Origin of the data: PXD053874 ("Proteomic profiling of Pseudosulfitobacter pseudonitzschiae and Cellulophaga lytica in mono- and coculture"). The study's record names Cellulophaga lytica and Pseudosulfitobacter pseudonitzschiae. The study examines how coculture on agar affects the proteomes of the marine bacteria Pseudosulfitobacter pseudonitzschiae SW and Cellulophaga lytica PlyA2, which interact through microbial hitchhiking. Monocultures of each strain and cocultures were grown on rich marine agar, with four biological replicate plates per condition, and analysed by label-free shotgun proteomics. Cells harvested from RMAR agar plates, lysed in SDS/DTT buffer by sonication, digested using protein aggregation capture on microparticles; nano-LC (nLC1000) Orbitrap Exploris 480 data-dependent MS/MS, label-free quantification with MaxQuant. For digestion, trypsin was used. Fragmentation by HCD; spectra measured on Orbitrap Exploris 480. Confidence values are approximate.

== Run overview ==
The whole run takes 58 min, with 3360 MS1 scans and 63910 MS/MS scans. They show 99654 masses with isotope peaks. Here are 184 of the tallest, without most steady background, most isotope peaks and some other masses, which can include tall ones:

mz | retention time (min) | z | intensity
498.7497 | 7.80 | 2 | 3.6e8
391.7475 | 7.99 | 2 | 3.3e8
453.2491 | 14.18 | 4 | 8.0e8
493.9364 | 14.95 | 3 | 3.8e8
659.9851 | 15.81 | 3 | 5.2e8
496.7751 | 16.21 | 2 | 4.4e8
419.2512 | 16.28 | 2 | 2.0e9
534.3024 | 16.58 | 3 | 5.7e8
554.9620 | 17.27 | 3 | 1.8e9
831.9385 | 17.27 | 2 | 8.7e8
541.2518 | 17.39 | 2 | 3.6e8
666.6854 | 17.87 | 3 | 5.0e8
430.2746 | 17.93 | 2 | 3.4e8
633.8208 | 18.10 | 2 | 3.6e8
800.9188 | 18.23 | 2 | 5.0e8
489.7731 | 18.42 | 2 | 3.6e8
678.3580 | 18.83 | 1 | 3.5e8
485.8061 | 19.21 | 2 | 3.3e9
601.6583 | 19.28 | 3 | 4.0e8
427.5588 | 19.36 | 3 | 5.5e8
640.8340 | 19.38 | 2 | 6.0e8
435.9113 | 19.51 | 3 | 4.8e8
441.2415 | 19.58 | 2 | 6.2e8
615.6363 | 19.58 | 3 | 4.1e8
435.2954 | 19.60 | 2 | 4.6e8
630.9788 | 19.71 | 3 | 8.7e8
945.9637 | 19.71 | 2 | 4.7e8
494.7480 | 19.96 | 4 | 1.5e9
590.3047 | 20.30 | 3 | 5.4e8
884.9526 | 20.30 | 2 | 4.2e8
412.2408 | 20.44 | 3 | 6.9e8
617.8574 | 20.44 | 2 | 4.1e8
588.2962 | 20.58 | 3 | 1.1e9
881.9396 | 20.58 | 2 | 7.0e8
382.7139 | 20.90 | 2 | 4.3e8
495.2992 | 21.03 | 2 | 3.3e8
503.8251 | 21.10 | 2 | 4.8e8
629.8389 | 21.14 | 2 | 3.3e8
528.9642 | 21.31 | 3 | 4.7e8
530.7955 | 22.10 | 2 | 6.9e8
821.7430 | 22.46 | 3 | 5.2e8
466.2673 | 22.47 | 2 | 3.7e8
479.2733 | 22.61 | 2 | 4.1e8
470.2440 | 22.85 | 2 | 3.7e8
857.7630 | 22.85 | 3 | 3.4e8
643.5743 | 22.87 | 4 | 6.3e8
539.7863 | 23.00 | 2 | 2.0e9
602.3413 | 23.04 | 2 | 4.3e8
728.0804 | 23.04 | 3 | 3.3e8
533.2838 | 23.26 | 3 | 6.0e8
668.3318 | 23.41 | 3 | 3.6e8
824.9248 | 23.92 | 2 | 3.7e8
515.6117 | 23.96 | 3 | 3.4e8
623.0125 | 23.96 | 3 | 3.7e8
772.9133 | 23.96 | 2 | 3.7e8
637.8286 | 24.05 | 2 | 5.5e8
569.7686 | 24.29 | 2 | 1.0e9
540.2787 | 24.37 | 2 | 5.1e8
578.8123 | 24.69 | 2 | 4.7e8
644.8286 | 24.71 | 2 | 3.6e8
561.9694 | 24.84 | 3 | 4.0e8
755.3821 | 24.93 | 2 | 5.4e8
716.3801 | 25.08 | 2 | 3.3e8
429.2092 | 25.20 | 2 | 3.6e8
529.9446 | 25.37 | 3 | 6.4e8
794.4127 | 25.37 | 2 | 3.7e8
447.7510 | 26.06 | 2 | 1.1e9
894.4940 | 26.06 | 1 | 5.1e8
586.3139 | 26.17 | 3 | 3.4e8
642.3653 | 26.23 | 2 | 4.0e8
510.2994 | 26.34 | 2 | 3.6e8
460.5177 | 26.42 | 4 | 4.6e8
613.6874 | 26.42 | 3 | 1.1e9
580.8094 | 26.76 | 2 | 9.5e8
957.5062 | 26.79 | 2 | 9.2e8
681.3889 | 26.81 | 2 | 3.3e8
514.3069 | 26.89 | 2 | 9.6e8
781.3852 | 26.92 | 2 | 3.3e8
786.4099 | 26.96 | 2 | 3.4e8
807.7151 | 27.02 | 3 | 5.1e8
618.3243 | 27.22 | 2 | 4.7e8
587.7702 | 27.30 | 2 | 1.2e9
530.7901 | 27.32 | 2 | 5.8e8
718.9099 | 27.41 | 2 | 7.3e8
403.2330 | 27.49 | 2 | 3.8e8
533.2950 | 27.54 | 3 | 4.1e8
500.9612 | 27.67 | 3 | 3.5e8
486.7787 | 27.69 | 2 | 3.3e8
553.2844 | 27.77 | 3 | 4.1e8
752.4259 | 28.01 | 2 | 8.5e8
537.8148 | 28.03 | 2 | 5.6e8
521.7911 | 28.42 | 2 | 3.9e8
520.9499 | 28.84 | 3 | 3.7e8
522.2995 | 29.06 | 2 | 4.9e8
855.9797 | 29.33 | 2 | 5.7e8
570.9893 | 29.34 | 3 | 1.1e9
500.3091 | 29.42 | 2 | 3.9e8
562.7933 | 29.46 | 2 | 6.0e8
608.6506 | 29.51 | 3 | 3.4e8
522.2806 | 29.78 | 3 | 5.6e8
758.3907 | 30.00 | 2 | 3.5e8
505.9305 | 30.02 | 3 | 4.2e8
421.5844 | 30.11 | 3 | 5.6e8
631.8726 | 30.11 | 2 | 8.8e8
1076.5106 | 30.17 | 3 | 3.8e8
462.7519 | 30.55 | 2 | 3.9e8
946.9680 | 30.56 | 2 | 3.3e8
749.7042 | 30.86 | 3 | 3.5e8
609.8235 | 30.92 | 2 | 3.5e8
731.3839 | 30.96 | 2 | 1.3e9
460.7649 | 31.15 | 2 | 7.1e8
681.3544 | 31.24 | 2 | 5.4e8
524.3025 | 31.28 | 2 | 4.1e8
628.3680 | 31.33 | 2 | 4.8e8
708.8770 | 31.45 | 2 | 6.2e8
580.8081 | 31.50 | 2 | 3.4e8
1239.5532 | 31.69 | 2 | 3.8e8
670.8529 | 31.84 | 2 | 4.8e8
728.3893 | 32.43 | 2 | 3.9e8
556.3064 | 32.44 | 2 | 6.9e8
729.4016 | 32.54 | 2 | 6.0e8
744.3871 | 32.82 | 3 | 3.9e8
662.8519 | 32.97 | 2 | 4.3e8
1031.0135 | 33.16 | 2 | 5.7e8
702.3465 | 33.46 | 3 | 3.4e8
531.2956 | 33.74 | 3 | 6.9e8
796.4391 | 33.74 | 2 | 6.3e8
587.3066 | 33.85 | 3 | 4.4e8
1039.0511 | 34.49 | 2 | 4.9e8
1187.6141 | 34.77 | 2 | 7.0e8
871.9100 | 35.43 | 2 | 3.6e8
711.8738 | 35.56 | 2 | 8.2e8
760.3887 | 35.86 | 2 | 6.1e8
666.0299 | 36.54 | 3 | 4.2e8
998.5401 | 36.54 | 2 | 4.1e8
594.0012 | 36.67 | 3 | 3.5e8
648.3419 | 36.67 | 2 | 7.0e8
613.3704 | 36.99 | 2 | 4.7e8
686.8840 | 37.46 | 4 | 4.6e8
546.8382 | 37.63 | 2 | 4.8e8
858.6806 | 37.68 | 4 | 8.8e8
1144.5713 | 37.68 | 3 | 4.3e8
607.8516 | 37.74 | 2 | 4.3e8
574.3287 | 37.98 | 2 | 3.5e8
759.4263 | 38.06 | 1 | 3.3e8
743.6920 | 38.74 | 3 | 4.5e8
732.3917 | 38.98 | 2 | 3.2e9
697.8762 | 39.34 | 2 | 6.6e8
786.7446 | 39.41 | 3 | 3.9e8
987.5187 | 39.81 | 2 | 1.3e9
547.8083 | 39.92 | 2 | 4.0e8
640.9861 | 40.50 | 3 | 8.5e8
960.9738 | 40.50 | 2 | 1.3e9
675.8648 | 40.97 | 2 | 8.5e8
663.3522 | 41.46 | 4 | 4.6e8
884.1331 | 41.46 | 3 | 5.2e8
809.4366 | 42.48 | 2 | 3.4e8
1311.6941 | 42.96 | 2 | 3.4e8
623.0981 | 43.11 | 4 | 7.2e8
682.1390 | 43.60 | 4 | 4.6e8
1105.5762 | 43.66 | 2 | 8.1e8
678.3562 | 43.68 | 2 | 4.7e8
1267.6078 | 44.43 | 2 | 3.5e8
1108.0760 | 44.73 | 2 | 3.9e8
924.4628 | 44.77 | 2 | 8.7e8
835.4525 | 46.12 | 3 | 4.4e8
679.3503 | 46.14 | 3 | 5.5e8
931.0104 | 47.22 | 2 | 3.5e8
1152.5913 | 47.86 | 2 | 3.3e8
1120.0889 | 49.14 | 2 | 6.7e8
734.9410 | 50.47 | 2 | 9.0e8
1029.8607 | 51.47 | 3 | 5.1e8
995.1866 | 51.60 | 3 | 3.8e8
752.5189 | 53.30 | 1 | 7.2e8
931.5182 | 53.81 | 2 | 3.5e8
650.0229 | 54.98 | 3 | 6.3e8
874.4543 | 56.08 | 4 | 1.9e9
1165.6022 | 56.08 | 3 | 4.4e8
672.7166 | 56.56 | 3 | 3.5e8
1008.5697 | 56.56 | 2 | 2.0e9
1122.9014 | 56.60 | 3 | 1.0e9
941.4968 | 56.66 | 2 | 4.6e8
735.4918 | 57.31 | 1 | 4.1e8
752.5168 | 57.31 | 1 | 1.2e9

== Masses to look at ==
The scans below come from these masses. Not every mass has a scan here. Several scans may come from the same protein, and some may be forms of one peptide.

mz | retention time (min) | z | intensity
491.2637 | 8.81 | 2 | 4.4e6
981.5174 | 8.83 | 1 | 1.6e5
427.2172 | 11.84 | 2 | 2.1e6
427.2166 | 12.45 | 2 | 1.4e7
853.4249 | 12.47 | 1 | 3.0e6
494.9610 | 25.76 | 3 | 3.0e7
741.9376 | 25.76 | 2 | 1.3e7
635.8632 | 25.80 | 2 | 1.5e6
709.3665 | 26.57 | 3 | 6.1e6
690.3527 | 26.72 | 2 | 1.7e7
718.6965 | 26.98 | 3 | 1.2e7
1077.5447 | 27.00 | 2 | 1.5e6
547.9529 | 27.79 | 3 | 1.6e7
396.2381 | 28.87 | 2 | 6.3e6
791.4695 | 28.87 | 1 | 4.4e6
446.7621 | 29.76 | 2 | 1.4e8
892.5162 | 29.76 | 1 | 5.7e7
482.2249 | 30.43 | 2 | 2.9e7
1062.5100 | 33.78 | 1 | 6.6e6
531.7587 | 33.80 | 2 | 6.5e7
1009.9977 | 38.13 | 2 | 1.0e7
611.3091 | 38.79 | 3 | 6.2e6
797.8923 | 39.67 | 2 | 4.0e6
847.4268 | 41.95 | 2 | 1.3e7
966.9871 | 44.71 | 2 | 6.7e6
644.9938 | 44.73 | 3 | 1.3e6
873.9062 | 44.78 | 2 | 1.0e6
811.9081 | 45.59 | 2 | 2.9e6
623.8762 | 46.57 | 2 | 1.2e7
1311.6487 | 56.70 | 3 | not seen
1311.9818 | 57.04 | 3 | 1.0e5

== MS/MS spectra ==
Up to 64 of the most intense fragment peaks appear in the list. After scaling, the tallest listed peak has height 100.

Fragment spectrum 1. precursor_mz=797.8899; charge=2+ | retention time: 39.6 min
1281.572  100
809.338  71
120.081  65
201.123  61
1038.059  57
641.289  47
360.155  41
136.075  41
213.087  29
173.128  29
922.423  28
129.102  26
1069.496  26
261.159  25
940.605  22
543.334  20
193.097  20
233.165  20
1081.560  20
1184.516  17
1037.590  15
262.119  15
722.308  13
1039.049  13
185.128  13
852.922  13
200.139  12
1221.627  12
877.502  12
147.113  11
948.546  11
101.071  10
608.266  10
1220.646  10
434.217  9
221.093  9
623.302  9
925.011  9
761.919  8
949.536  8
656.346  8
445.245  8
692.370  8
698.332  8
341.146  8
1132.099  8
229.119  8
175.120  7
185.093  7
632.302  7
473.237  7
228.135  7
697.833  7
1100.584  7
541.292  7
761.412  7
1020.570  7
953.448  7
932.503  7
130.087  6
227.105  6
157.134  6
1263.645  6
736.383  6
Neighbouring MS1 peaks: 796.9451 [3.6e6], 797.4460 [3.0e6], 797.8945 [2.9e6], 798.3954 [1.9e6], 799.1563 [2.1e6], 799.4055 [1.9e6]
Peptide call: SLIPDFISNC[+71.0371]GMAR
Confidence in the match: fairly confident
Protein: Glu/Leu/Phe/Val dehydrogenase (Celly_2037, F0RDU8)
Ions assigned:
120.081 → Imm-F
173.128 → a2
175.120 → y1
185.093 → PD-CO internal
201.123 → b2
213.087 → PD internal
233.165 → FI-CO internal
261.159 → FI internal
360.155 → PDF internal
434.217 → y4
473.237 → IPDF internal
608.266 → y5
641.289 → y11²⁺
697.833 → y12²⁺
698.332 → y12²⁺ M+1
722.308 → y6
809.338 → y7
922.423 → y8
1069.496 → y9
1184.516 → y10
1281.572 → y11

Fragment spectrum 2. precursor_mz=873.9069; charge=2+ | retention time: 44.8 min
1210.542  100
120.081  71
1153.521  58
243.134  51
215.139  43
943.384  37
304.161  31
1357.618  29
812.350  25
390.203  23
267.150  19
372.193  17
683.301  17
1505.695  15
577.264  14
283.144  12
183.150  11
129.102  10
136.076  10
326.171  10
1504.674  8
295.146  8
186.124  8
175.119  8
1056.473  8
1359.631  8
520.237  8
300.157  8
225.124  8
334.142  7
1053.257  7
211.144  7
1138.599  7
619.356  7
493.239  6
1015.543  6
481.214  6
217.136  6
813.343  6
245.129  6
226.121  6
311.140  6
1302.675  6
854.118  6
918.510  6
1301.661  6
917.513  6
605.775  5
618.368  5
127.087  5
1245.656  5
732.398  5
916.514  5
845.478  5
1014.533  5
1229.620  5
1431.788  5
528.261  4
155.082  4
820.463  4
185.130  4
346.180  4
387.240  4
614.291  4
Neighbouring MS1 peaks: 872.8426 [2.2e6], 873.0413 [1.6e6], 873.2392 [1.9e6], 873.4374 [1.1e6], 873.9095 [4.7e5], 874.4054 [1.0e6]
Peptide call: EIFFGPIMEYTDER
Confidence in the match: confident
Protein: Glu/Leu/Phe/Val dehydrogenase (Celly_2037, F0RDU8)
Ions assigned:
120.081 → Imm-F
127.087 → GP-CO internal
136.076 → Imm-Y
155.082 → GP internal
175.119 → y1
183.150 → PI-CO internal
211.144 → PI internal
215.139 → a2
225.124 → b2-H2O
243.134 → b2
267.150 → FF-CO internal
295.146 → FF internal
304.161 → y2
372.193 → b3-H2O
390.203 → b3
520.237 → y4
577.264 → y9²⁺
605.775 → y10²⁺
683.301 → y5
812.350 → y6
943.384 → y7
1056.473 → y8
1153.521 → y9
1210.542 → y10
1357.618 → y11
1504.674 → y12

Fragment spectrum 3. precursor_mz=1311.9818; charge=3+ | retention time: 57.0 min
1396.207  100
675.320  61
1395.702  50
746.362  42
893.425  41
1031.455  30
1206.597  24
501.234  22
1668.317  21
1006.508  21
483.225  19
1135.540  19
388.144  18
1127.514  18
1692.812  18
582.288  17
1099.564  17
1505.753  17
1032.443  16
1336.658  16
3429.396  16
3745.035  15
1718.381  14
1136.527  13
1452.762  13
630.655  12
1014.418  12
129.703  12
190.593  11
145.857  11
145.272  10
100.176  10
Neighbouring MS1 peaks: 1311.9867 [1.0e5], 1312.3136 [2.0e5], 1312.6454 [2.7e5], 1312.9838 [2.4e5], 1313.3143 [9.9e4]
Peptide call: N[+0.9840]GNTLVADNMIPFEEINKQIWGLEAEIFAPC[+71.0371]AASR
Confidence in the match: leaning
Other candidates: NGN[+0.9840]TLVADNMIPFEEINKQIWGLEAEIFAPC[+71.0371]AASR - doubtful
The fragments leave the site open.
Protein: Glu/Leu/Phe/Val dehydrogenase (Celly_2037, F0RDU8)
Ions assigned for the first candidate:
388.144 → b4
483.225 → b5-H2O
501.234 → b5
582.288 → b6-H2O
675.320 → y6
746.362 → y7
893.425 → y8
1006.508 → y9
1014.418 → b10-NH3
1031.455 → b10
1127.514 → b11-NH3
1135.540 → y10
1206.597 → y11
1395.702 → y24²⁺
1396.207 → y24²⁺ M+1
1505.753 → y14

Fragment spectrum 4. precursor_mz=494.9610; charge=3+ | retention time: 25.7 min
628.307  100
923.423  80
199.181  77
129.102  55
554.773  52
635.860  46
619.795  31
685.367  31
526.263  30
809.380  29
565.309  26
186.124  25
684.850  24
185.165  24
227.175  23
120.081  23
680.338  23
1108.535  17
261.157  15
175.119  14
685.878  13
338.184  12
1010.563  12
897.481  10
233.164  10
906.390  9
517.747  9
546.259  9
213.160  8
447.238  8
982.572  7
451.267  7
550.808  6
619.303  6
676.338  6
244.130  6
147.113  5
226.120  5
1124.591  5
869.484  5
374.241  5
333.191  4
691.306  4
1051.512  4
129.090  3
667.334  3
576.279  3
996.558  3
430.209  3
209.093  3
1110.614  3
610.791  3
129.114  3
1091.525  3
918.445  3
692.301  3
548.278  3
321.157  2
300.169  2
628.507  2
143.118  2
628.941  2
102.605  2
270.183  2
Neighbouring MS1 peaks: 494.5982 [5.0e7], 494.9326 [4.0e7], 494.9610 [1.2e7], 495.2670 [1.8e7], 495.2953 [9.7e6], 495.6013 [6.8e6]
Peptide call: IVGIIDRDGGIINK
Confidence in the match: fairly confident
Protein: Glu/Leu/Phe/Val dehydrogenase (Celly_2037, F0RDU8)
Ions assigned:
129.102 → y1-H2O
129.114 → Imm-R
147.113 → y1
185.165 → a2
213.160 → b2
244.130 → y2-NH3
261.157 → y2
270.183 → b3
374.241 → y3
550.808 → y10²⁺
635.860 → y12²⁺
996.558 → b10

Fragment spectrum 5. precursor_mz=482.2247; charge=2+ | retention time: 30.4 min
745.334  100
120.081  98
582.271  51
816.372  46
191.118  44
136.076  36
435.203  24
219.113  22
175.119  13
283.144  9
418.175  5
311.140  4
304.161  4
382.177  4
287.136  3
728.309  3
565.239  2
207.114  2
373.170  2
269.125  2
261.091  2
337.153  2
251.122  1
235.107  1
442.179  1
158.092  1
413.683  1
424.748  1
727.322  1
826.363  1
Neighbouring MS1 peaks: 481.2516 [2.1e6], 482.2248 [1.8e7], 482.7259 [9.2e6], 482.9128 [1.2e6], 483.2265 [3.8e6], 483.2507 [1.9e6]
Peptide call: FAYFMER
Confidence in the match: confident
Protein: Glu/Leu/Phe/Val dehydrogenase (Celly_2037, F0RDU8)
Ions assigned:
120.081 → Imm-F
136.076 → Imm-Y
158.092 → y1-NH3
175.119 → y1
191.118 → a2
207.114 → AY-CO internal
219.113 → b2
235.107 → AY internal
261.091 → ME internal
283.144 → YF-CO internal
287.136 → y2-NH3
304.161 → y2
311.140 → YF internal
373.170 → y5²⁺
382.177 → b3
418.175 → y3-NH3
435.203 → y3
442.179 → YFM internal
565.239 → y4-NH3
582.271 → y4
727.322 → y5-H2O
728.309 → y5-NH3
745.334 → y5
816.372 → y6

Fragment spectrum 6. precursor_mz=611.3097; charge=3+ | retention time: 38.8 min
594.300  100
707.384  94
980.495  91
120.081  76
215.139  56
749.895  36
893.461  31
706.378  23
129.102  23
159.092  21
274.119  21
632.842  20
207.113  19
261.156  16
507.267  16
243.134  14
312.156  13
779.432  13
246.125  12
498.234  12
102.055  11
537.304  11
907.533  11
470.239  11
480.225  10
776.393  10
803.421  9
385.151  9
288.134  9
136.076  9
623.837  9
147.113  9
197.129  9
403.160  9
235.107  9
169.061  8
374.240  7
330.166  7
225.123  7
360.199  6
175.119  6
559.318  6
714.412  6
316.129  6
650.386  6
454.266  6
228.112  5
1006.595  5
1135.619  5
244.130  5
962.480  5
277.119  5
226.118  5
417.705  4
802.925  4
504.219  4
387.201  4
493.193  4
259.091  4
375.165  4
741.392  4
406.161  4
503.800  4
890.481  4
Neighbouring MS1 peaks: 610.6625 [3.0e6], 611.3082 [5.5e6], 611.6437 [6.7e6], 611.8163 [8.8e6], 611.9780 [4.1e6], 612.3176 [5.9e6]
Peptide call: EGFSFEEVKELYLNK
Confidence in the match: confident
Protein: Glu/Leu/Phe/Val dehydrogenase (Celly_2037, F0RDU8)
Ions assigned:
102.055 → a1
120.081 → Imm-F
129.102 → y1-H2O
136.076 → Imm-Y
147.113 → y1
169.061 → b2-H2O
244.130 → y2-NH3
261.156 → y2
316.129 → b3-H2O
374.240 → y3
403.160 → b4-H2O
406.161 → FEE internal
454.266 → y7²⁺
493.193 → SFEE internal
503.800 → y8²⁺
537.304 → y4
559.318 → y9-H2O²⁺
623.837 → y10-H2O²⁺
632.842 → y10²⁺
650.386 → y5
706.378 → y11²⁺
749.895 → y12²⁺
779.432 → y6
907.533 → y7
1006.595 → y8
Apparently also in the isolation window: EISWLSFNAR (2+, m/z 611.82): y1 175.119, b2 243.134, b3 330.166, y3 360.199, y4 507.267, y5 594.300, y6 707.384, y7 893.461, y8 980.495

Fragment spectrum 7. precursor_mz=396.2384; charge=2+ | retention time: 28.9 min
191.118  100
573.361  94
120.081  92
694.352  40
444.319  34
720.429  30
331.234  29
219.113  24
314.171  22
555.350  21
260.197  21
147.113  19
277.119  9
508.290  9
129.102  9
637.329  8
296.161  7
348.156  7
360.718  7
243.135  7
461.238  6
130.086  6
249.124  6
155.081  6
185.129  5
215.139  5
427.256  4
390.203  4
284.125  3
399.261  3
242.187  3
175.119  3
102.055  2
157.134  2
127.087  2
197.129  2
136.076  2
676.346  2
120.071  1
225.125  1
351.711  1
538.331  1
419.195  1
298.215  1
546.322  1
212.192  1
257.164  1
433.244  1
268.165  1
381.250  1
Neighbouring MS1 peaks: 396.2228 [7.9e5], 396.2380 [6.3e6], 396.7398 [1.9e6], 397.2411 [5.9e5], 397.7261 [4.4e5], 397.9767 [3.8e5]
Peptide call: AFEIALK
Confidence in the match: confident
Protein: Glu/Leu/Phe/Val dehydrogenase (Celly_2037, F0RDU8)
Ions assigned:
102.055 → Imm-E
120.081 → Imm-F
129.102 → y1-H2O
130.086 → y1-NH3
147.113 → y1
157.134 → IA-CO internal
185.129 → IA internal
191.118 → a2
215.139 → EI-CO internal
219.113 → b2
225.125 → EI-H2O internal
242.187 → y2-H2O
243.135 → EI internal
249.124 → FE-CO internal
260.197 → y2
277.119 → FE internal
296.161 → EIA-H2O internal
298.215 → IAL internal
314.171 → EIA internal
331.234 → y3
348.156 → b3
351.711 → y6-H2O²⁺
360.718 → y6²⁺
390.203 → FEI internal
427.256 → EIAL internal
433.244 → a4
444.319 → y4
461.238 → b4
555.350 → y5-H2O
573.361 → y5
720.429 → y6

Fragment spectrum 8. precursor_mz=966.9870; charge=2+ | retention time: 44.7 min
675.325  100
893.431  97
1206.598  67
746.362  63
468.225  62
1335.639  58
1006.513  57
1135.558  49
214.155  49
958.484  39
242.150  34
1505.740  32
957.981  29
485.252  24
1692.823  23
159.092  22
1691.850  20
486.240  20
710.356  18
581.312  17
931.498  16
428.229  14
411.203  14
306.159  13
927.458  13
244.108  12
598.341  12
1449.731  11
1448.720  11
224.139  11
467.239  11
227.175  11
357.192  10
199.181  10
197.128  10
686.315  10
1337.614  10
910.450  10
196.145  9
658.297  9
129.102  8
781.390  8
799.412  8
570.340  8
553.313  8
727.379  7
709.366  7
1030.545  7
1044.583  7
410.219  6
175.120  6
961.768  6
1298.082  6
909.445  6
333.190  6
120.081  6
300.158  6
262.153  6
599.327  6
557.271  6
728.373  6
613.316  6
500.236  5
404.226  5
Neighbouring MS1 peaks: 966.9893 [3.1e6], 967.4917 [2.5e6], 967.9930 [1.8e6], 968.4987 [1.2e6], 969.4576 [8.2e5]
Peptide call: QIWGLEAEIFAPC[+71.0371]AASR
Confidence in the match: fairly confident
Protein: Glu/Leu/Phe/Val dehydrogenase (Celly_2037, F0RDU8)
Ions assigned:
120.081 → Imm-F
159.092 → Imm-W
175.120 → y1
214.155 → a2
224.139 → b2-H2O
242.150 → b2
244.108 → WG internal
262.153 → y2
300.158 → GLE internal
333.190 → y3
357.192 → IWG internal
404.226 → y4
410.219 → b3-H2O
411.203 → b3-NH3
428.229 → b3
467.239 → b4-H2O
468.225 → b4-NH3
485.252 → b4
570.340 → a5
581.312 → b5-NH3
598.341 → b5
658.297 → y6-NH3
675.325 → y6
709.366 → b6-H2O
710.356 → b6-NH3
727.379 → b6
746.362 → y7
781.390 → b7-NH3
893.431 → y8
909.445 → b8-H2O
927.458 → b8
957.981 → prec-H2O²⁺
958.484 → prec-H2O²⁺ M+1
1006.513 → y9
1135.558 → y10
1206.598 → y11
1335.639 → y12
1448.720 → y13
1449.731 → y13 M+1
1505.740 → y14

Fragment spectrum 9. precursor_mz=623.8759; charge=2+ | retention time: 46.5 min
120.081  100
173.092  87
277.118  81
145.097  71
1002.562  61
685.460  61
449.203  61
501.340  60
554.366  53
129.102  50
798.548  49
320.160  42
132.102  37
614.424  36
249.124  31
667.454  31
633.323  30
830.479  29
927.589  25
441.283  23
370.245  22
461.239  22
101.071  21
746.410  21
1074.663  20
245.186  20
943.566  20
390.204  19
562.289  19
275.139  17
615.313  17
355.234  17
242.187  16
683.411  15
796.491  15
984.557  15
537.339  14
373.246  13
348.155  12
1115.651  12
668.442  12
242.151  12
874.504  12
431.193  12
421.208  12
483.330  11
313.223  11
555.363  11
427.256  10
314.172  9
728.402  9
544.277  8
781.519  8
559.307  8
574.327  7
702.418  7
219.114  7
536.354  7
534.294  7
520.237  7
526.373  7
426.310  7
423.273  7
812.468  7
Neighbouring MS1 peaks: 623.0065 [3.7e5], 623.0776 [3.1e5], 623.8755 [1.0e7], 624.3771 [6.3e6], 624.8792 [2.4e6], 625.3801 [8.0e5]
Peptide call: TAFEIALKQLI
Confidence in the match: confident
Protein: Glu/Leu/Phe/Val dehydrogenase (Celly_2037, F0RDU8)
Ions assigned:
101.071 → Imm-Q
120.081 → Imm-F
132.102 → y1
145.097 → a2
173.092 → b2
219.114 → AF internal
242.151 → QL internal
242.187 → LK internal
245.186 → y2
249.124 → FE-CO internal
277.118 → FE internal
313.223 → ALK internal
314.172 → EIA internal
320.160 → b3
348.155 → AFE internal
355.234 → y3-H2O
370.245 → LKQ internal
373.246 → y3
390.204 → FEI internal
421.208 → a4
426.310 → IALK internal
427.256 → EIAL internal
431.193 → b4-H2O
441.283 → ALKQ internal
449.203 → b4
461.239 → AFEI internal
483.330 → y4-H2O
501.340 → y4
534.294 → a5
544.277 → b5-H2O
562.289 → b5
614.424 → y5
615.313 → b6-H2O
633.323 → b6
668.442 → y6-NH3
685.460 → y6
728.402 → b7-H2O
746.410 → b7
781.519 → y7-NH3
798.548 → y7
874.504 → b8
927.589 → y8
984.557 → b9-H2O
1002.562 → b9
1074.663 → y9
1115.651 → b10

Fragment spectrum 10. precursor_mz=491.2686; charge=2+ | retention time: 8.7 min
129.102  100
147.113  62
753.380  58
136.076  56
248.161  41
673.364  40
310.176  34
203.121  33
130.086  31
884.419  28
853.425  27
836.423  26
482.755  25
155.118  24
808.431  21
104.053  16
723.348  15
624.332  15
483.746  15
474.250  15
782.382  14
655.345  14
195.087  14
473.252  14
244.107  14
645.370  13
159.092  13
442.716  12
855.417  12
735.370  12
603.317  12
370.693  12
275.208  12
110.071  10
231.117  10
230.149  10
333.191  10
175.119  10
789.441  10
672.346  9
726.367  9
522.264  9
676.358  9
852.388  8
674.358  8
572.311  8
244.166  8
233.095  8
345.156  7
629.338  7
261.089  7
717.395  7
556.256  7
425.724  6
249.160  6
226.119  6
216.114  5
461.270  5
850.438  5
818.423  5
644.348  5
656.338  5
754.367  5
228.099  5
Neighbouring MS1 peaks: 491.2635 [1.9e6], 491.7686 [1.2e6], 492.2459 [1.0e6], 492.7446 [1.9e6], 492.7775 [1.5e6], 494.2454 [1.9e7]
Peptide call: KAMQNVYK
Confidence in the match: fairly confident
Protein: Glu/Leu/Phe/Val dehydrogenase (Celly_2037, F0RDU8)
Ions assigned:
104.053 → Imm-M
129.102 → y1-H2O
130.086 → y1-NH3
136.076 → Imm-Y
147.113 → y1
310.176 → y2
482.755 → prec-NH3²⁺
556.256 → b5-NH3
672.346 → b6
782.382 → y6
853.425 → y7
Apparently also in the isolation window: VMEYADKK (2+, m/z 492.25): b2 231.117, y2 275.208, y4 461.270, y5 624.332, y6 753.380, y7 884.419

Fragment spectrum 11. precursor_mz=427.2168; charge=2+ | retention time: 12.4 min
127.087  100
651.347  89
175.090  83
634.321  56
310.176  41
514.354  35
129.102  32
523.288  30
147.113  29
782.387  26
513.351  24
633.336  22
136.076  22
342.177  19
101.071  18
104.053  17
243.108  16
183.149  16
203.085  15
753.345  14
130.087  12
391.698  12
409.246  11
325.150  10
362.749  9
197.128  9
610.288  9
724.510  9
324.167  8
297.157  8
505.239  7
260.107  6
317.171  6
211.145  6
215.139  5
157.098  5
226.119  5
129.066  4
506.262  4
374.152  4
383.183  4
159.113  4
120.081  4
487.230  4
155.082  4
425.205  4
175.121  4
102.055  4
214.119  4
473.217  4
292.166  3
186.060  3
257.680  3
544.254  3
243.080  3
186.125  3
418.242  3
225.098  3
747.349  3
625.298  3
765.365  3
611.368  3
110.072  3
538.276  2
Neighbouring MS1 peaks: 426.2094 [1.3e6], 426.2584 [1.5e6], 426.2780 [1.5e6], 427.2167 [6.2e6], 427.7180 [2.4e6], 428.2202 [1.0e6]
Relative to scan 10, this peptide measures about 128.10 Da lighter. The peaks in common include that scan's y1, y2 and y6. Moved by the same mass: that scan's b6 to 544.254 (b5 here).
Peptide call: AMQNVYK
Confidence in the match: confident
Protein: Glu/Leu/Phe/Val dehydrogenase (Celly_2037, F0RDU8)
Ions assigned:
101.071 → Imm-Q
104.053 → Imm-M
129.102 → y1-H2O
130.087 → y1-NH3
136.076 → Imm-Y
147.113 → y1
175.090 → a2
186.125 → NV-CO internal
203.085 → b2
214.119 → NV internal
243.108 → QN internal
260.107 → MQ internal
292.166 → y2-H2O
310.176 → y2
342.177 → QNV internal
374.152 → MQN internal
383.183 → y6-NH3²⁺
391.698 → y6²⁺
409.246 → y3
473.217 → MQNV internal
505.239 → QNVY internal
506.262 → y4-NH3
523.288 → y4
544.254 → b5
634.321 → y5-NH3
651.347 → y5
765.365 → y6-NH3
782.387 → y6

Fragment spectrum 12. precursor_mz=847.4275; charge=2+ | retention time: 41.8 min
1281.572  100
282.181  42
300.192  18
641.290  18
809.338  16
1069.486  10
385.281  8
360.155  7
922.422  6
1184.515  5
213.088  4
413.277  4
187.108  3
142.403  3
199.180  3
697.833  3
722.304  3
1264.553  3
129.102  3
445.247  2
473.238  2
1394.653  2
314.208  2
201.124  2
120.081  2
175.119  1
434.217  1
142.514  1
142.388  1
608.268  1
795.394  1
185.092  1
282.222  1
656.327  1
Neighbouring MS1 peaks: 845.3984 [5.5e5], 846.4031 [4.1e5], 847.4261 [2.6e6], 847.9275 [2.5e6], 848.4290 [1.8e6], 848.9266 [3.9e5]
Relative to scan 1, the neutral mass is about 99.08 Da heavier. The peaks in common include scan 1's y6, y7, y8, y9, y10, y11, y11²⁺ and y12²⁺. Shifted by that mass: scan 1's b2 to 300.192 (b3 here).
Peptide call: VSLIPDFISNC[+71.0371]GMAR
Confidence in the match: fairly confident
Protein: Glu/Leu/Phe/Val dehydrogenase (Celly_2037, F0RDU8)
Ions assigned:
120.081 → Imm-F
175.119 → y1
185.092 → PD-CO internal
187.108 → b2
201.124 → SL internal
213.088 → PD internal
282.181 → b3-H2O
300.192 → b3
314.208 → SLI internal
360.155 → PDF internal
385.281 → a4
413.277 → b4
434.217 → y4
473.238 → IPDF internal
608.268 → y5
641.290 → y11²⁺
697.833 → y12²⁺
722.304 → y6
809.338 → y7
922.422 → y8
1069.486 → y9
1184.515 → y10
1264.553 → y11-NH3
1281.572 → y11
1394.653 → y12

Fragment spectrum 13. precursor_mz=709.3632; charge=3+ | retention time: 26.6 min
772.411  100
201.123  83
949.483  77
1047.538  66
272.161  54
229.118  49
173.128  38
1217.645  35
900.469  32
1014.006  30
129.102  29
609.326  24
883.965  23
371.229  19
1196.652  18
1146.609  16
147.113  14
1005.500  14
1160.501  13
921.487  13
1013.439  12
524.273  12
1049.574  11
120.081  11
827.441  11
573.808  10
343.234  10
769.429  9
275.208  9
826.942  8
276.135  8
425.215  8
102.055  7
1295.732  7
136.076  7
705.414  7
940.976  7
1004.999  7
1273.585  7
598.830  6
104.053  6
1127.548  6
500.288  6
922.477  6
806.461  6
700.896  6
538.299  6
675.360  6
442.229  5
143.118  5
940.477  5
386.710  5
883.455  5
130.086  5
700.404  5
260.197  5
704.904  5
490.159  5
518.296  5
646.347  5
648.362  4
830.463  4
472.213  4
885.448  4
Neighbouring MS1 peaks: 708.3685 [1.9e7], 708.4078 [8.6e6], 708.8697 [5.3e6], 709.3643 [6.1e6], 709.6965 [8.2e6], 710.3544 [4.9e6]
Peptide call: VEMNDELVFKDTSETIKK
Confidence in the match: confident
Protein: Glu/Leu/Phe/Val dehydrogenase (Celly_2037, F0RDU8)
Ions assigned:
102.055 → Imm-E
104.053 → Imm-M
120.081 → Imm-F
129.102 → y1-H2O
130.086 → y1-NH3
147.113 → y1
201.123 → a2
229.118 → b2
275.208 → y2
343.234 → TIK internal
490.159 → EMND internal
598.830 → y10²⁺
648.362 → y11²⁺
704.904 → y12²⁺
705.414 → y6
769.429 → y13²⁺
806.461 → y7
826.942 → y14²⁺
827.441 → y14²⁺ M+1
883.965 → y15²⁺
921.487 → y8
940.477 → y16-H2O²⁺
940.976 → y16-NH3²⁺
949.483 → y16²⁺
1004.999 → y17-H2O²⁺
1005.500 → y17-NH3²⁺
1014.006 → y17²⁺
1049.574 → y9
1196.652 → y10
1295.732 → y11

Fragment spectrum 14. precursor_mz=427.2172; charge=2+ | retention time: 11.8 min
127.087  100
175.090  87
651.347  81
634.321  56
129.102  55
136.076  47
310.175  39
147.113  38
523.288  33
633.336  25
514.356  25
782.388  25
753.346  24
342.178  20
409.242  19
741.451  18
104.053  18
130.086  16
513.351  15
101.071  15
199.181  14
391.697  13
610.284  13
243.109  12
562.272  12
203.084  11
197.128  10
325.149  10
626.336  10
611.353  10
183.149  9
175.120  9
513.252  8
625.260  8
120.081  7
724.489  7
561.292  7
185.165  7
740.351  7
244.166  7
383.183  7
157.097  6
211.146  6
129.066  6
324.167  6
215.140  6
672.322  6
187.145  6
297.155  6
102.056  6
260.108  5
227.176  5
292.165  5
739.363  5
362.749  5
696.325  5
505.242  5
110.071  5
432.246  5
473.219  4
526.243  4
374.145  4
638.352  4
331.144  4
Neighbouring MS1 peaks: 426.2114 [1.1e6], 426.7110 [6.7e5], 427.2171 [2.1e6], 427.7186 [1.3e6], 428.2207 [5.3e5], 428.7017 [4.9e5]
The same precursor as scan 11. Shared peaks include that scan's b2, y1, y2, y3, y4, y5, y6 and y6²⁺.
Peptide call: AMQNVYK
Confidence in the match: confident
Protein: Glu/Leu/Phe/Val dehydrogenase (Celly_2037, F0RDU8)
Ions assigned:
101.071 → Imm-Q
104.053 → Imm-M
129.102 → y1-H2O
130.086 → y1-NH3
136.076 → Imm-Y
147.113 → y1
175.090 → a2
203.084 → b2
243.109 → QN internal
260.108 → MQ internal
292.165 → y2-H2O
310.175 → y2
331.144 → b3
342.178 → QNV internal
383.183 → y6-NH3²⁺
391.697 → y6²⁺
409.242 → y3
473.219 → MQNV internal
505.242 → QNVY internal
523.288 → y4
526.243 → b5-H2O
634.321 → y5-NH3
651.347 → y5
782.388 → y6

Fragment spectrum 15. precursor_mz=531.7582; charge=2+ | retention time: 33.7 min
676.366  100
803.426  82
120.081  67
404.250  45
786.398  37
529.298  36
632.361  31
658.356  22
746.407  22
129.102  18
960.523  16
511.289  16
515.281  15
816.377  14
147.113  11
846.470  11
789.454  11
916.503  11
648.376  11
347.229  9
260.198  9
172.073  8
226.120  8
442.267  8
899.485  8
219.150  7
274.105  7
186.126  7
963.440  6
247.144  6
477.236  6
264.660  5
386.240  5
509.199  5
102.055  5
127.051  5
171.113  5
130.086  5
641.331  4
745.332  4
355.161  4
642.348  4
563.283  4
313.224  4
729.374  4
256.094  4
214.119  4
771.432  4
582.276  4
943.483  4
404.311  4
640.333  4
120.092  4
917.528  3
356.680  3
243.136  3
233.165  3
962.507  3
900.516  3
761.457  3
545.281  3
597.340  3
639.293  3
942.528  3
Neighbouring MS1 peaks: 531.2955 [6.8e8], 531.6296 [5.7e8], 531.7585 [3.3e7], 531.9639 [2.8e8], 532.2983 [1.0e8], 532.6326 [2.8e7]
Against scan 5, the neutral mass is about 99.07 Da heavier. Shared peaks include that scan's y4, y5 and y6.
Peptide call: VFAYFMER
Confidence in the match: fairly confident
Protein: Glu/Leu/Phe/Val dehydrogenase (Celly_2037, F0RDU8)
Ions assigned:
102.055 → Imm-E
120.081 → Imm-F
219.150 → a2
247.144 → b2
582.276 → y4
745.332 → y5
816.377 → y6
963.440 → y7
Apparently also in the isolation window: KALESFLGNVEGSLK (3+, m/z 531.30): y1 147.113, y2 260.198, b3 313.224, y3 347.229, y4 404.250, b4 442.267, b5 529.298, y6 632.361, b6 676.366, y7 746.407, b7 789.454, y8 803.426, b8 846.470, b9 960.523

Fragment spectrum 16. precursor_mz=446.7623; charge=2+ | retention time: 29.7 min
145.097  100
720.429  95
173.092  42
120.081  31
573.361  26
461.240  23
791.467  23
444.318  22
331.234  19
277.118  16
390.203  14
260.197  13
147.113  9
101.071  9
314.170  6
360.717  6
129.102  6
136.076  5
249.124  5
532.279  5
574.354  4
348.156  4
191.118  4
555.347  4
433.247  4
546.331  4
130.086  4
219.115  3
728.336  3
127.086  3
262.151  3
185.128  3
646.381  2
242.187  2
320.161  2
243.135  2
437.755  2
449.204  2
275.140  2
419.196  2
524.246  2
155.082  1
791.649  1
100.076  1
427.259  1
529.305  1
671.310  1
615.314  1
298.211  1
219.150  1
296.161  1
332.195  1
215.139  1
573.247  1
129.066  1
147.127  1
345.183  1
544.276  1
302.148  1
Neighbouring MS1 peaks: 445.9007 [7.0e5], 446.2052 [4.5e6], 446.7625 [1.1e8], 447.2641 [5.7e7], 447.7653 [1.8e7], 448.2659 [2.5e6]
Compared with scan 7, the neutral mass is about 101.05 Da heavier. Recurring here: that scan's y1, y2, y3, y4, y5, y6 and y6²⁺. Shifted by that mass: scan 7's b2 to 320.161 (b3 here), b3 to 449.204 (b4 here).
Peptide call: TAFEIALK
Confidence in the match: confident
Protein: Glu/Leu/Phe/Val dehydrogenase (Celly_2037, F0RDU8)
Ions assigned:
120.081 → Imm-F
129.102 → y1-H2O
130.086 → y1-NH3
145.097 → a2
147.113 → y1
155.082 → b2-H2O
173.092 → b2
185.128 → IA internal
191.118 → AF-CO internal
215.139 → EI-CO internal
219.115 → AF internal
242.187 → y2-H2O
243.135 → EI internal
249.124 → FE-CO internal
260.197 → y2
277.118 → FE internal
296.161 → EIA-H2O internal
298.211 → IAL internal
302.148 → b3-H2O
314.170 → EIA internal
320.161 → b3
331.234 → y3
348.156 → AFE internal
360.717 → y6²⁺
390.203 → FEI internal
427.259 → EIAL internal
437.755 → prec-H2O²⁺
444.318 → y4
449.204 → b4
461.240 → AFEI internal
544.276 → b5-H2O
555.347 → y5-H2O
573.361 → y5
615.314 → b6-H2O
720.429 → y6
791.467 → y7

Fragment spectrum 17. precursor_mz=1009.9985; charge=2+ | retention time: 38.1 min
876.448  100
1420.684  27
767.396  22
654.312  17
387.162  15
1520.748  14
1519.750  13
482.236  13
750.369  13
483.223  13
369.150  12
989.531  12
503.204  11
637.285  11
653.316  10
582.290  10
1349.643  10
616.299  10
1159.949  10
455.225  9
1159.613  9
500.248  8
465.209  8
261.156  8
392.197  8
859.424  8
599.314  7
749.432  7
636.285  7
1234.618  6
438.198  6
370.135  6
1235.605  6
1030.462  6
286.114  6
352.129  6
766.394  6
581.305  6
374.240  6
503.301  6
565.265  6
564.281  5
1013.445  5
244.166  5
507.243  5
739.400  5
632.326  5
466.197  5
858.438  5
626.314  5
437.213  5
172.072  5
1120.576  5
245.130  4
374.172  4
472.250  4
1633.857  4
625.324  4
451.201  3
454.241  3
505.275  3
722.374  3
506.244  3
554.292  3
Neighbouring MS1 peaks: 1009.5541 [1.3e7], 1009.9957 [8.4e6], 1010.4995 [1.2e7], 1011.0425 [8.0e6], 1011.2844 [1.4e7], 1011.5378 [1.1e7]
Peptide call: NGNTLVADNMIPFEEINK
Confidence in the match: confident
Protein: Glu/Leu/Phe/Val dehydrogenase (Celly_2037, F0RDU8)
Ions assigned:
172.072 → b2
245.130 → PF internal
261.156 → y2
286.114 → b3
369.150 → b4-H2O
370.135 → b4-NH3
374.172 → PFE internal
374.240 → y3
387.162 → b4
472.250 → a5
482.236 → b5-H2O
483.223 → b5-NH3
500.248 → b5
581.305 → b6-H2O
582.290 → b6-NH3
599.314 → b6
616.299 → PFEEI internal
632.326 → y5
858.438 → y7-H2O
859.424 → y7-NH3
876.448 → y7
989.531 → y8
1013.445 → b10-NH3
1030.462 → b10
1120.576 → y9
1234.618 → y10
1349.643 → y11
1420.684 → y12
1519.750 → y13
1520.748 → y13 M+1

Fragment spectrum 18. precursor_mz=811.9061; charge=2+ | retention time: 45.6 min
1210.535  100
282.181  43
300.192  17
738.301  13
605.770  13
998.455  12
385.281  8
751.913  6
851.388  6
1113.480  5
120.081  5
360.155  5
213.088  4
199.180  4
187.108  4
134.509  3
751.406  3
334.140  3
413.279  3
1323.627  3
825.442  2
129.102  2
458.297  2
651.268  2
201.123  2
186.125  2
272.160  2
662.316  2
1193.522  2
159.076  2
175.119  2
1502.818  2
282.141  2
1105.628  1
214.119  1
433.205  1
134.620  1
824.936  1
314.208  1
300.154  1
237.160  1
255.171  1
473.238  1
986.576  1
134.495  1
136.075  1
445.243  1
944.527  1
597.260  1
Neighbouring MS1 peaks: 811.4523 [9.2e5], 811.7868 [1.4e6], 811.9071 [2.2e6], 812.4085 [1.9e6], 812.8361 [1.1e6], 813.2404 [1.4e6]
Relative to scan 12, this peptide measures about 71.04 Da lighter. The peaks in common include that scan's b2, b3, b4 and y1. Shifted by that mass: that scan's y6 to 651.268, y7 to 738.301, y8 to 851.388, y9 to 998.455, y10 to 1113.480.
Peptide call: VSLIPDFISNCGMAR
Confidence in the match: fairly confident
Protein: Glu/Leu/Phe/Val dehydrogenase (Celly_2037, F0RDU8)
Ions assigned:
120.081 → Imm-F
175.119 → y1
187.108 → b2
201.123 → SL internal
213.088 → PD internal
282.181 → b3-H2O
300.192 → b3
314.208 → SLI internal
360.155 → PDF internal
385.281 → a4
413.279 → b4
473.238 → IPDF internal
597.260 → y11-NH3²⁺
605.770 → y11²⁺
651.268 → y6
662.316 → y12²⁺
738.301 → y7
851.388 → y8
998.455 → y9
1113.480 → y10
1193.522 → y11-NH3
1210.535 → y11
1323.627 → y12

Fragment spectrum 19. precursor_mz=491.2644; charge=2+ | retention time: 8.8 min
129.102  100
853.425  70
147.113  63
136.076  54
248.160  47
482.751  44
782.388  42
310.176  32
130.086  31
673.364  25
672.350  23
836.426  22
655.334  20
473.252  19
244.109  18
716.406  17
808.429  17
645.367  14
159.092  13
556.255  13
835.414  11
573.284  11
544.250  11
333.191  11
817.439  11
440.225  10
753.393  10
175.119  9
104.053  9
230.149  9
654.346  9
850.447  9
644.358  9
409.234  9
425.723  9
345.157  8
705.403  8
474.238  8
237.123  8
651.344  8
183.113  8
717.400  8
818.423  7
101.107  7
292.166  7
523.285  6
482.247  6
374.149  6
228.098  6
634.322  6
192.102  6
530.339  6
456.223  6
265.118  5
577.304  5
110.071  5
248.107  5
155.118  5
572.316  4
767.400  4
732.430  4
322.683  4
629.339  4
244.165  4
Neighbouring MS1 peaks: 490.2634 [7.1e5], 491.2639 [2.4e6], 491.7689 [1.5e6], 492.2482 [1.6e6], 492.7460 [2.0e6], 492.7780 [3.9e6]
The same precursor as scan 10 and at about the same time. Shared peaks include scan 10's b6, y1, y2, y6 and y7.
Peptide call: KAMQNVYK
Confidence in the match: confident
Protein: Glu/Leu/Phe/Val dehydrogenase (Celly_2037, F0RDU8)
Ions assigned:
101.107 → a1
104.053 → Imm-M
129.102 → y1-H2O
130.086 → y1-NH3
136.076 → Imm-Y
147.113 → y1
183.113 → b2-NH3
292.166 → y2-H2O
310.176 → y2
374.149 → MQN internal
482.751 → prec-NH3²⁺
523.285 → y4
556.255 → b5-NH3
573.284 → b5
634.322 → y5-NH3
644.358 → a6
651.344 → y5
654.346 → b6-H2O
672.350 → b6
782.388 → y6
835.414 → b7
853.425 → y7

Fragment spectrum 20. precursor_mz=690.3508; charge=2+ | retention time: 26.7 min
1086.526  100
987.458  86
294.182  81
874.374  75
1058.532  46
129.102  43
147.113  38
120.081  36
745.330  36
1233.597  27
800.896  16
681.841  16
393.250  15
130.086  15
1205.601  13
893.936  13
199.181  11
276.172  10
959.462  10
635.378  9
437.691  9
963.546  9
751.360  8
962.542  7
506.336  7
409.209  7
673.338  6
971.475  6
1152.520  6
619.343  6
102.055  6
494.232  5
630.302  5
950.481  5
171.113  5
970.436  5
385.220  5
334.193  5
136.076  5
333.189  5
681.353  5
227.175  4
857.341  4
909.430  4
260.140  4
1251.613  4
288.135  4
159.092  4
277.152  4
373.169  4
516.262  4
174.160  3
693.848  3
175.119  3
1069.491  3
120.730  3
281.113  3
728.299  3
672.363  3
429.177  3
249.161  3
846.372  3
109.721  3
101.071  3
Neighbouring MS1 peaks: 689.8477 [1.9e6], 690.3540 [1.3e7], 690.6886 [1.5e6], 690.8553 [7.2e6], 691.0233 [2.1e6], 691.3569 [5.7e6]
Peptide call: RVEMNDELVFK
Confidence in the match: fairly confident
Protein: Glu/Leu/Phe/Val dehydrogenase (Celly_2037, F0RDU8)
Ions assigned:
102.055 → Imm-E
120.081 → Imm-F
129.102 → y1-H2O
130.086 → y1-NH3
147.113 → y1
276.172 → y2-H2O
277.152 → y2-NH3
294.182 → y2
373.169 → b6²⁺
385.220 → b3
393.250 → y3
429.177 → b7-NH3²⁺
437.691 → b7²⁺
494.232 → b8²⁺
506.336 → y4
516.262 → b4
630.302 → b5
635.378 → y5
681.353 → prec-H2O²⁺
681.841 → prec-NH3²⁺
728.299 → b6-NH3
745.330 → b6
857.341 → b7-NH3
874.374 → b7
959.462 → a8
970.436 → b8-NH3
987.458 → b8
1058.532 → a9
1069.491 → b9-NH3
1086.526 → b9
1205.601 → a10
1233.597 → b10

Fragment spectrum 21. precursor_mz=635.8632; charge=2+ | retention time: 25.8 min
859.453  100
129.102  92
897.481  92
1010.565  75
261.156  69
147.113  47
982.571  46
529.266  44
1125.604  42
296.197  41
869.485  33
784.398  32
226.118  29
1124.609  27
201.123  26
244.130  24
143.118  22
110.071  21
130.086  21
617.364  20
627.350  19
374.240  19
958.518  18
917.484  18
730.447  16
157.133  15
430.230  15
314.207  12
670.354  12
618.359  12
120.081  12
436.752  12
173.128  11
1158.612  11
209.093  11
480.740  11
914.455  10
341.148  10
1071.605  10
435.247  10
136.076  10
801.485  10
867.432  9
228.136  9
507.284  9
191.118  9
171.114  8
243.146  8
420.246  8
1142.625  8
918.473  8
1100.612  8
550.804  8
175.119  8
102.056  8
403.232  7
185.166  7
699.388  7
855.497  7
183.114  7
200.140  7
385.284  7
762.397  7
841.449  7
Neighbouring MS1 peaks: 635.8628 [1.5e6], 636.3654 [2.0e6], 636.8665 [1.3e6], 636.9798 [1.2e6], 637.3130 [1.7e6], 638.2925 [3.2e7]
Relative to scan 4, this peptide measures about 212.15 Da lighter. The peaks in common include scan 4's y1, y2, y3 and y10²⁺. Moved by the same mass: that scan's b10 to 784.398 (b8 here).
Peptide call: GIIDRDGGIINK
Confidence in the match: confident
Protein: Glu/Leu/Phe/Val dehydrogenase (Celly_2037, F0RDU8)
Ions assigned:
129.102 → y1-H2O
130.086 → y1-NH3
143.118 → a2
147.113 → y1
171.114 → b2
228.136 → GGI internal
243.146 → y2-H2O
244.130 → y2-NH3
261.156 → y2
374.240 → y3
436.752 → y8²⁺
550.804 → y10²⁺
627.350 → prec-NH3²⁺
670.354 → b6
784.398 → b8
869.485 → a9
897.481 → b9
982.571 → a10
1010.565 → b10
1100.612 → y10
1124.609 → b11

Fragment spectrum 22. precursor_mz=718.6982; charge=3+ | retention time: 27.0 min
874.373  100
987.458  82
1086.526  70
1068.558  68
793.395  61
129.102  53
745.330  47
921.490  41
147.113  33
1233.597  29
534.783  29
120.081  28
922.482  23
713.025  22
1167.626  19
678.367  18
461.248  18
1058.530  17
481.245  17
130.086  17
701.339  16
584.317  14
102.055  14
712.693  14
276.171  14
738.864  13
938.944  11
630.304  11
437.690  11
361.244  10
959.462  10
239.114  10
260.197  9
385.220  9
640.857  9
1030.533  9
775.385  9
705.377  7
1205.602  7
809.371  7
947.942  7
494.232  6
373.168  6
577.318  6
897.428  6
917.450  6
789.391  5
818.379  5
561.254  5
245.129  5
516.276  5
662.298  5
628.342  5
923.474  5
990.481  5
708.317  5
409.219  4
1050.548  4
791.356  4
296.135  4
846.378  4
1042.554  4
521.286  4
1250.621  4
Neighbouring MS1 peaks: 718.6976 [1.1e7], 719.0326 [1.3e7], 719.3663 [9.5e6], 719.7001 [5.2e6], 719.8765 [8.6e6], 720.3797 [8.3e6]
Compared with scan 20, this peptide measures about 774.39 Da heavier. Shared peaks include that scan's b6²⁺, b7, b7²⁺, b8, b8²⁺, b9, b10 and y1. Moved by the same mass: scan 20's y2 to 1068.558 (y9 here), y3 to 1167.626 (y10 here).
Peptide call: RVEMNDELVFKDTSETIK
Confidence in the match: confident
Protein: Glu/Leu/Phe/Val dehydrogenase (Celly_2037, F0RDU8)
Ions assigned:
102.055 → Imm-E
120.081 → b2-NH3²⁺
129.102 → y1-H2O
130.086 → y1-NH3
147.113 → y1
260.197 → y2
276.171 → FK internal
361.244 → y3
373.168 → b6²⁺
385.220 → b3
437.690 → b7²⁺
461.248 → y8²⁺
494.232 → b8²⁺
534.783 → y9²⁺
577.318 → y5
584.317 → y10²⁺
630.304 → b5
640.857 → y11²⁺
678.367 → y6
705.377 → y12²⁺
712.693 → prec-H2O³⁺
713.025 → prec-NH3³⁺
738.864 → b12²⁺
745.330 → b6
775.385 → y7-H2O
789.391 → b13²⁺
793.395 → y7
846.378 → a7
874.373 → b7
897.428 → b15²⁺
921.490 → y8
938.944 → b16-H2O²⁺
947.942 → b16²⁺
959.462 → a8
987.458 → b8
990.481 → y17-H2O²⁺
1050.548 → y9-H2O
1058.530 → a9
1068.558 → y9
1086.526 → b9
1167.626 → y10
1205.602 → a10
1233.597 → b10

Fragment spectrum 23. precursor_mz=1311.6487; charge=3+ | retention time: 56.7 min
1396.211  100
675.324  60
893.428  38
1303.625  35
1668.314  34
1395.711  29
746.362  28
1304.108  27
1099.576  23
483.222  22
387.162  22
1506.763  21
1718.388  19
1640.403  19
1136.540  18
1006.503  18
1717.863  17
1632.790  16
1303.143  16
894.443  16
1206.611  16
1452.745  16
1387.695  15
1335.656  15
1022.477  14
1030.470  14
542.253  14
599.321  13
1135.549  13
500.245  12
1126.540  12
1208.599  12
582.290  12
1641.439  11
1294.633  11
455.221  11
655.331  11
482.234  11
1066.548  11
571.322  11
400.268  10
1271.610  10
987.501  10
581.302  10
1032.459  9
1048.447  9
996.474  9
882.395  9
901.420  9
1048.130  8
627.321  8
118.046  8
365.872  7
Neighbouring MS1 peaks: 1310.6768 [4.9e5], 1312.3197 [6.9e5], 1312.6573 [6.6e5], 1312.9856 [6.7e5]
Against scan 8, the neutral mass is about 1999.96 Da heavier. Recurring here: that scan's y6, y7, y8, y9, y10, y11 and y12.
Peptide call: NGNTLVADNMIPFEEINKQIWGLEAEIFAPC[+71.0371]AASR
Confidence in the match: fairly confident
Protein: Glu/Leu/Phe/Val dehydrogenase (Celly_2037, F0RDU8)
Ions assigned:
387.162 → b4
482.234 → b5-H2O
483.222 → b5-NH3
500.245 → b5
571.322 → a6
581.302 → b6-H2O
582.290 → b6-NH3
599.321 → b6
675.324 → y6
746.362 → y7
882.395 → b9-NH3
893.428 → y8
894.443 → y16-NH3²⁺
1006.503 → y9
1030.470 → b10
1126.540 → b11-NH3
1135.549 → y10
1206.611 → y11
1335.656 → y12
1387.695 → b13
1395.711 → y24²⁺

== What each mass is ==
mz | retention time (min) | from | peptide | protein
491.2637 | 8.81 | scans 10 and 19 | KAMQNVYK | Glu/Leu/Phe/Val dehydrogenase (F0RDU8)
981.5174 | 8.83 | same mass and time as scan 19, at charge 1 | KAMQNVYK | Glu/Leu/Phe/Val dehydrogenase (F0RDU8)
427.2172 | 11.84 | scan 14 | AMQNVYK | Glu/Leu/Phe/Val dehydrogenase (F0RDU8)
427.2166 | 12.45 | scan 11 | AMQNVYK | Glu/Leu/Phe/Val dehydrogenase (F0RDU8)
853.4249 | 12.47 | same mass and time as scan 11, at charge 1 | AMQNVYK | Glu/Leu/Phe/Val dehydrogenase (F0RDU8)
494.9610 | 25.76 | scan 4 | IVGIIDRDGGIINK | Glu/Leu/Phe/Val dehydrogenase (F0RDU8)
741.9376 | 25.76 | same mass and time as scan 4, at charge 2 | IVGIIDRDGGIINK | Glu/Leu/Phe/Val dehydrogenase (F0RDU8)
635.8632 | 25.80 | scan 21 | GIIDRDGGIINK | Glu/Leu/Phe/Val dehydrogenase (F0RDU8)
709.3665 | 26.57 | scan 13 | VEMNDELVFKDTSETIKK | Glu/Leu/Phe/Val dehydrogenase (F0RDU8)
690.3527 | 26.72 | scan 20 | RVEMNDELVFK | Glu/Leu/Phe/Val dehydrogenase (F0RDU8)
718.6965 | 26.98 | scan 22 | RVEMNDELVFKDTSETIK | Glu/Leu/Phe/Val dehydrogenase (F0RDU8)
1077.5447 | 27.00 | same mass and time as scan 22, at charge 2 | RVEMNDELVFKDTSETIK | Glu/Leu/Phe/Val dehydrogenase (F0RDU8)
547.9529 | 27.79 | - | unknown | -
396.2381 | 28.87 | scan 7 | AFEIALK | Glu/Leu/Phe/Val dehydrogenase (F0RDU8)
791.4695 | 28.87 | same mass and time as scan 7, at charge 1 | AFEIALK | Glu/Leu/Phe/Val dehydrogenase (F0RDU8)
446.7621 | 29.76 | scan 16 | TAFEIALK | Glu/Leu/Phe/Val dehydrogenase (F0RDU8)
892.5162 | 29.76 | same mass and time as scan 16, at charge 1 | TAFEIALK | Glu/Leu/Phe/Val dehydrogenase (F0RDU8)
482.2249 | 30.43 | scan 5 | FAYFMER | Glu/Leu/Phe/Val dehydrogenase (F0RDU8)
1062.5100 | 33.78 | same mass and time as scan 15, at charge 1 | VFAYFMER | Glu/Leu/Phe/Val dehydrogenase (F0RDU8)
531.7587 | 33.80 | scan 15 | VFAYFMER | Glu/Leu/Phe/Val dehydrogenase (F0RDU8)
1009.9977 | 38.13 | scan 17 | NGNTLVADNMIPFEEINK | Glu/Leu/Phe/Val dehydrogenase (F0RDU8)
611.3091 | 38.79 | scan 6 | EGFSFEEVKELYLNK | Glu/Leu/Phe/Val dehydrogenase (F0RDU8)
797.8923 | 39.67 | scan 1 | SLIPDFISNC[+71.0371]GMAR | Glu/Leu/Phe/Val dehydrogenase (F0RDU8)
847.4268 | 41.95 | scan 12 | VSLIPDFISNC[+71.0371]GMAR | Glu/Leu/Phe/Val dehydrogenase (F0RDU8)
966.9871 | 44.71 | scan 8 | QIWGLEAEIFAPC[+71.0371]AASR | Glu/Leu/Phe/Val dehydrogenase (F0RDU8)
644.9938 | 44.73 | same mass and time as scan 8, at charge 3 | QIWGLEAEIFAPC[+71.0371]AASR | Glu/Leu/Phe/Val dehydrogenase (F0RDU8)
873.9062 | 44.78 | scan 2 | EIFFGPIMEYTDER | Glu/Leu/Phe/Val dehydrogenase (F0RDU8)
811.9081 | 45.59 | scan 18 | VSLIPDFISNCGMAR | Glu/Leu/Phe/Val dehydrogenase (F0RDU8)
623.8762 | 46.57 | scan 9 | TAFEIALKQLI | Glu/Leu/Phe/Val dehydrogenase (F0RDU8)
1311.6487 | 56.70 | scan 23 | NGNTLVADNMIPFEEINKQIWGLEAEIFAPC[+71.0371]AASR | Glu/Leu/Phe/Val dehydrogenase (F0RDU8)
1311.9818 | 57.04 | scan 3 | N[+0.9840]GNTLVADNMIPFEEINKQIWGLEAEIFAPC[+71.0371]AASR (site uncertain) | Glu/Leu/Phe/Val dehydrogenase (F0RDU8)

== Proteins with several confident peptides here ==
- Scans 1, 2, 3, 4, 5, 6, 7, 8, 9, 10, 11, 12, 13, 14, 15, 16, 17, 18, 19, 20, 21, 22 and 23: 19 peptides of Glu/Leu/Phe/Val dehydrogenase (Celly_2037, F0RDU8). These scans cover residues 232-295, 325-387 and 398-408 of its 408 residues.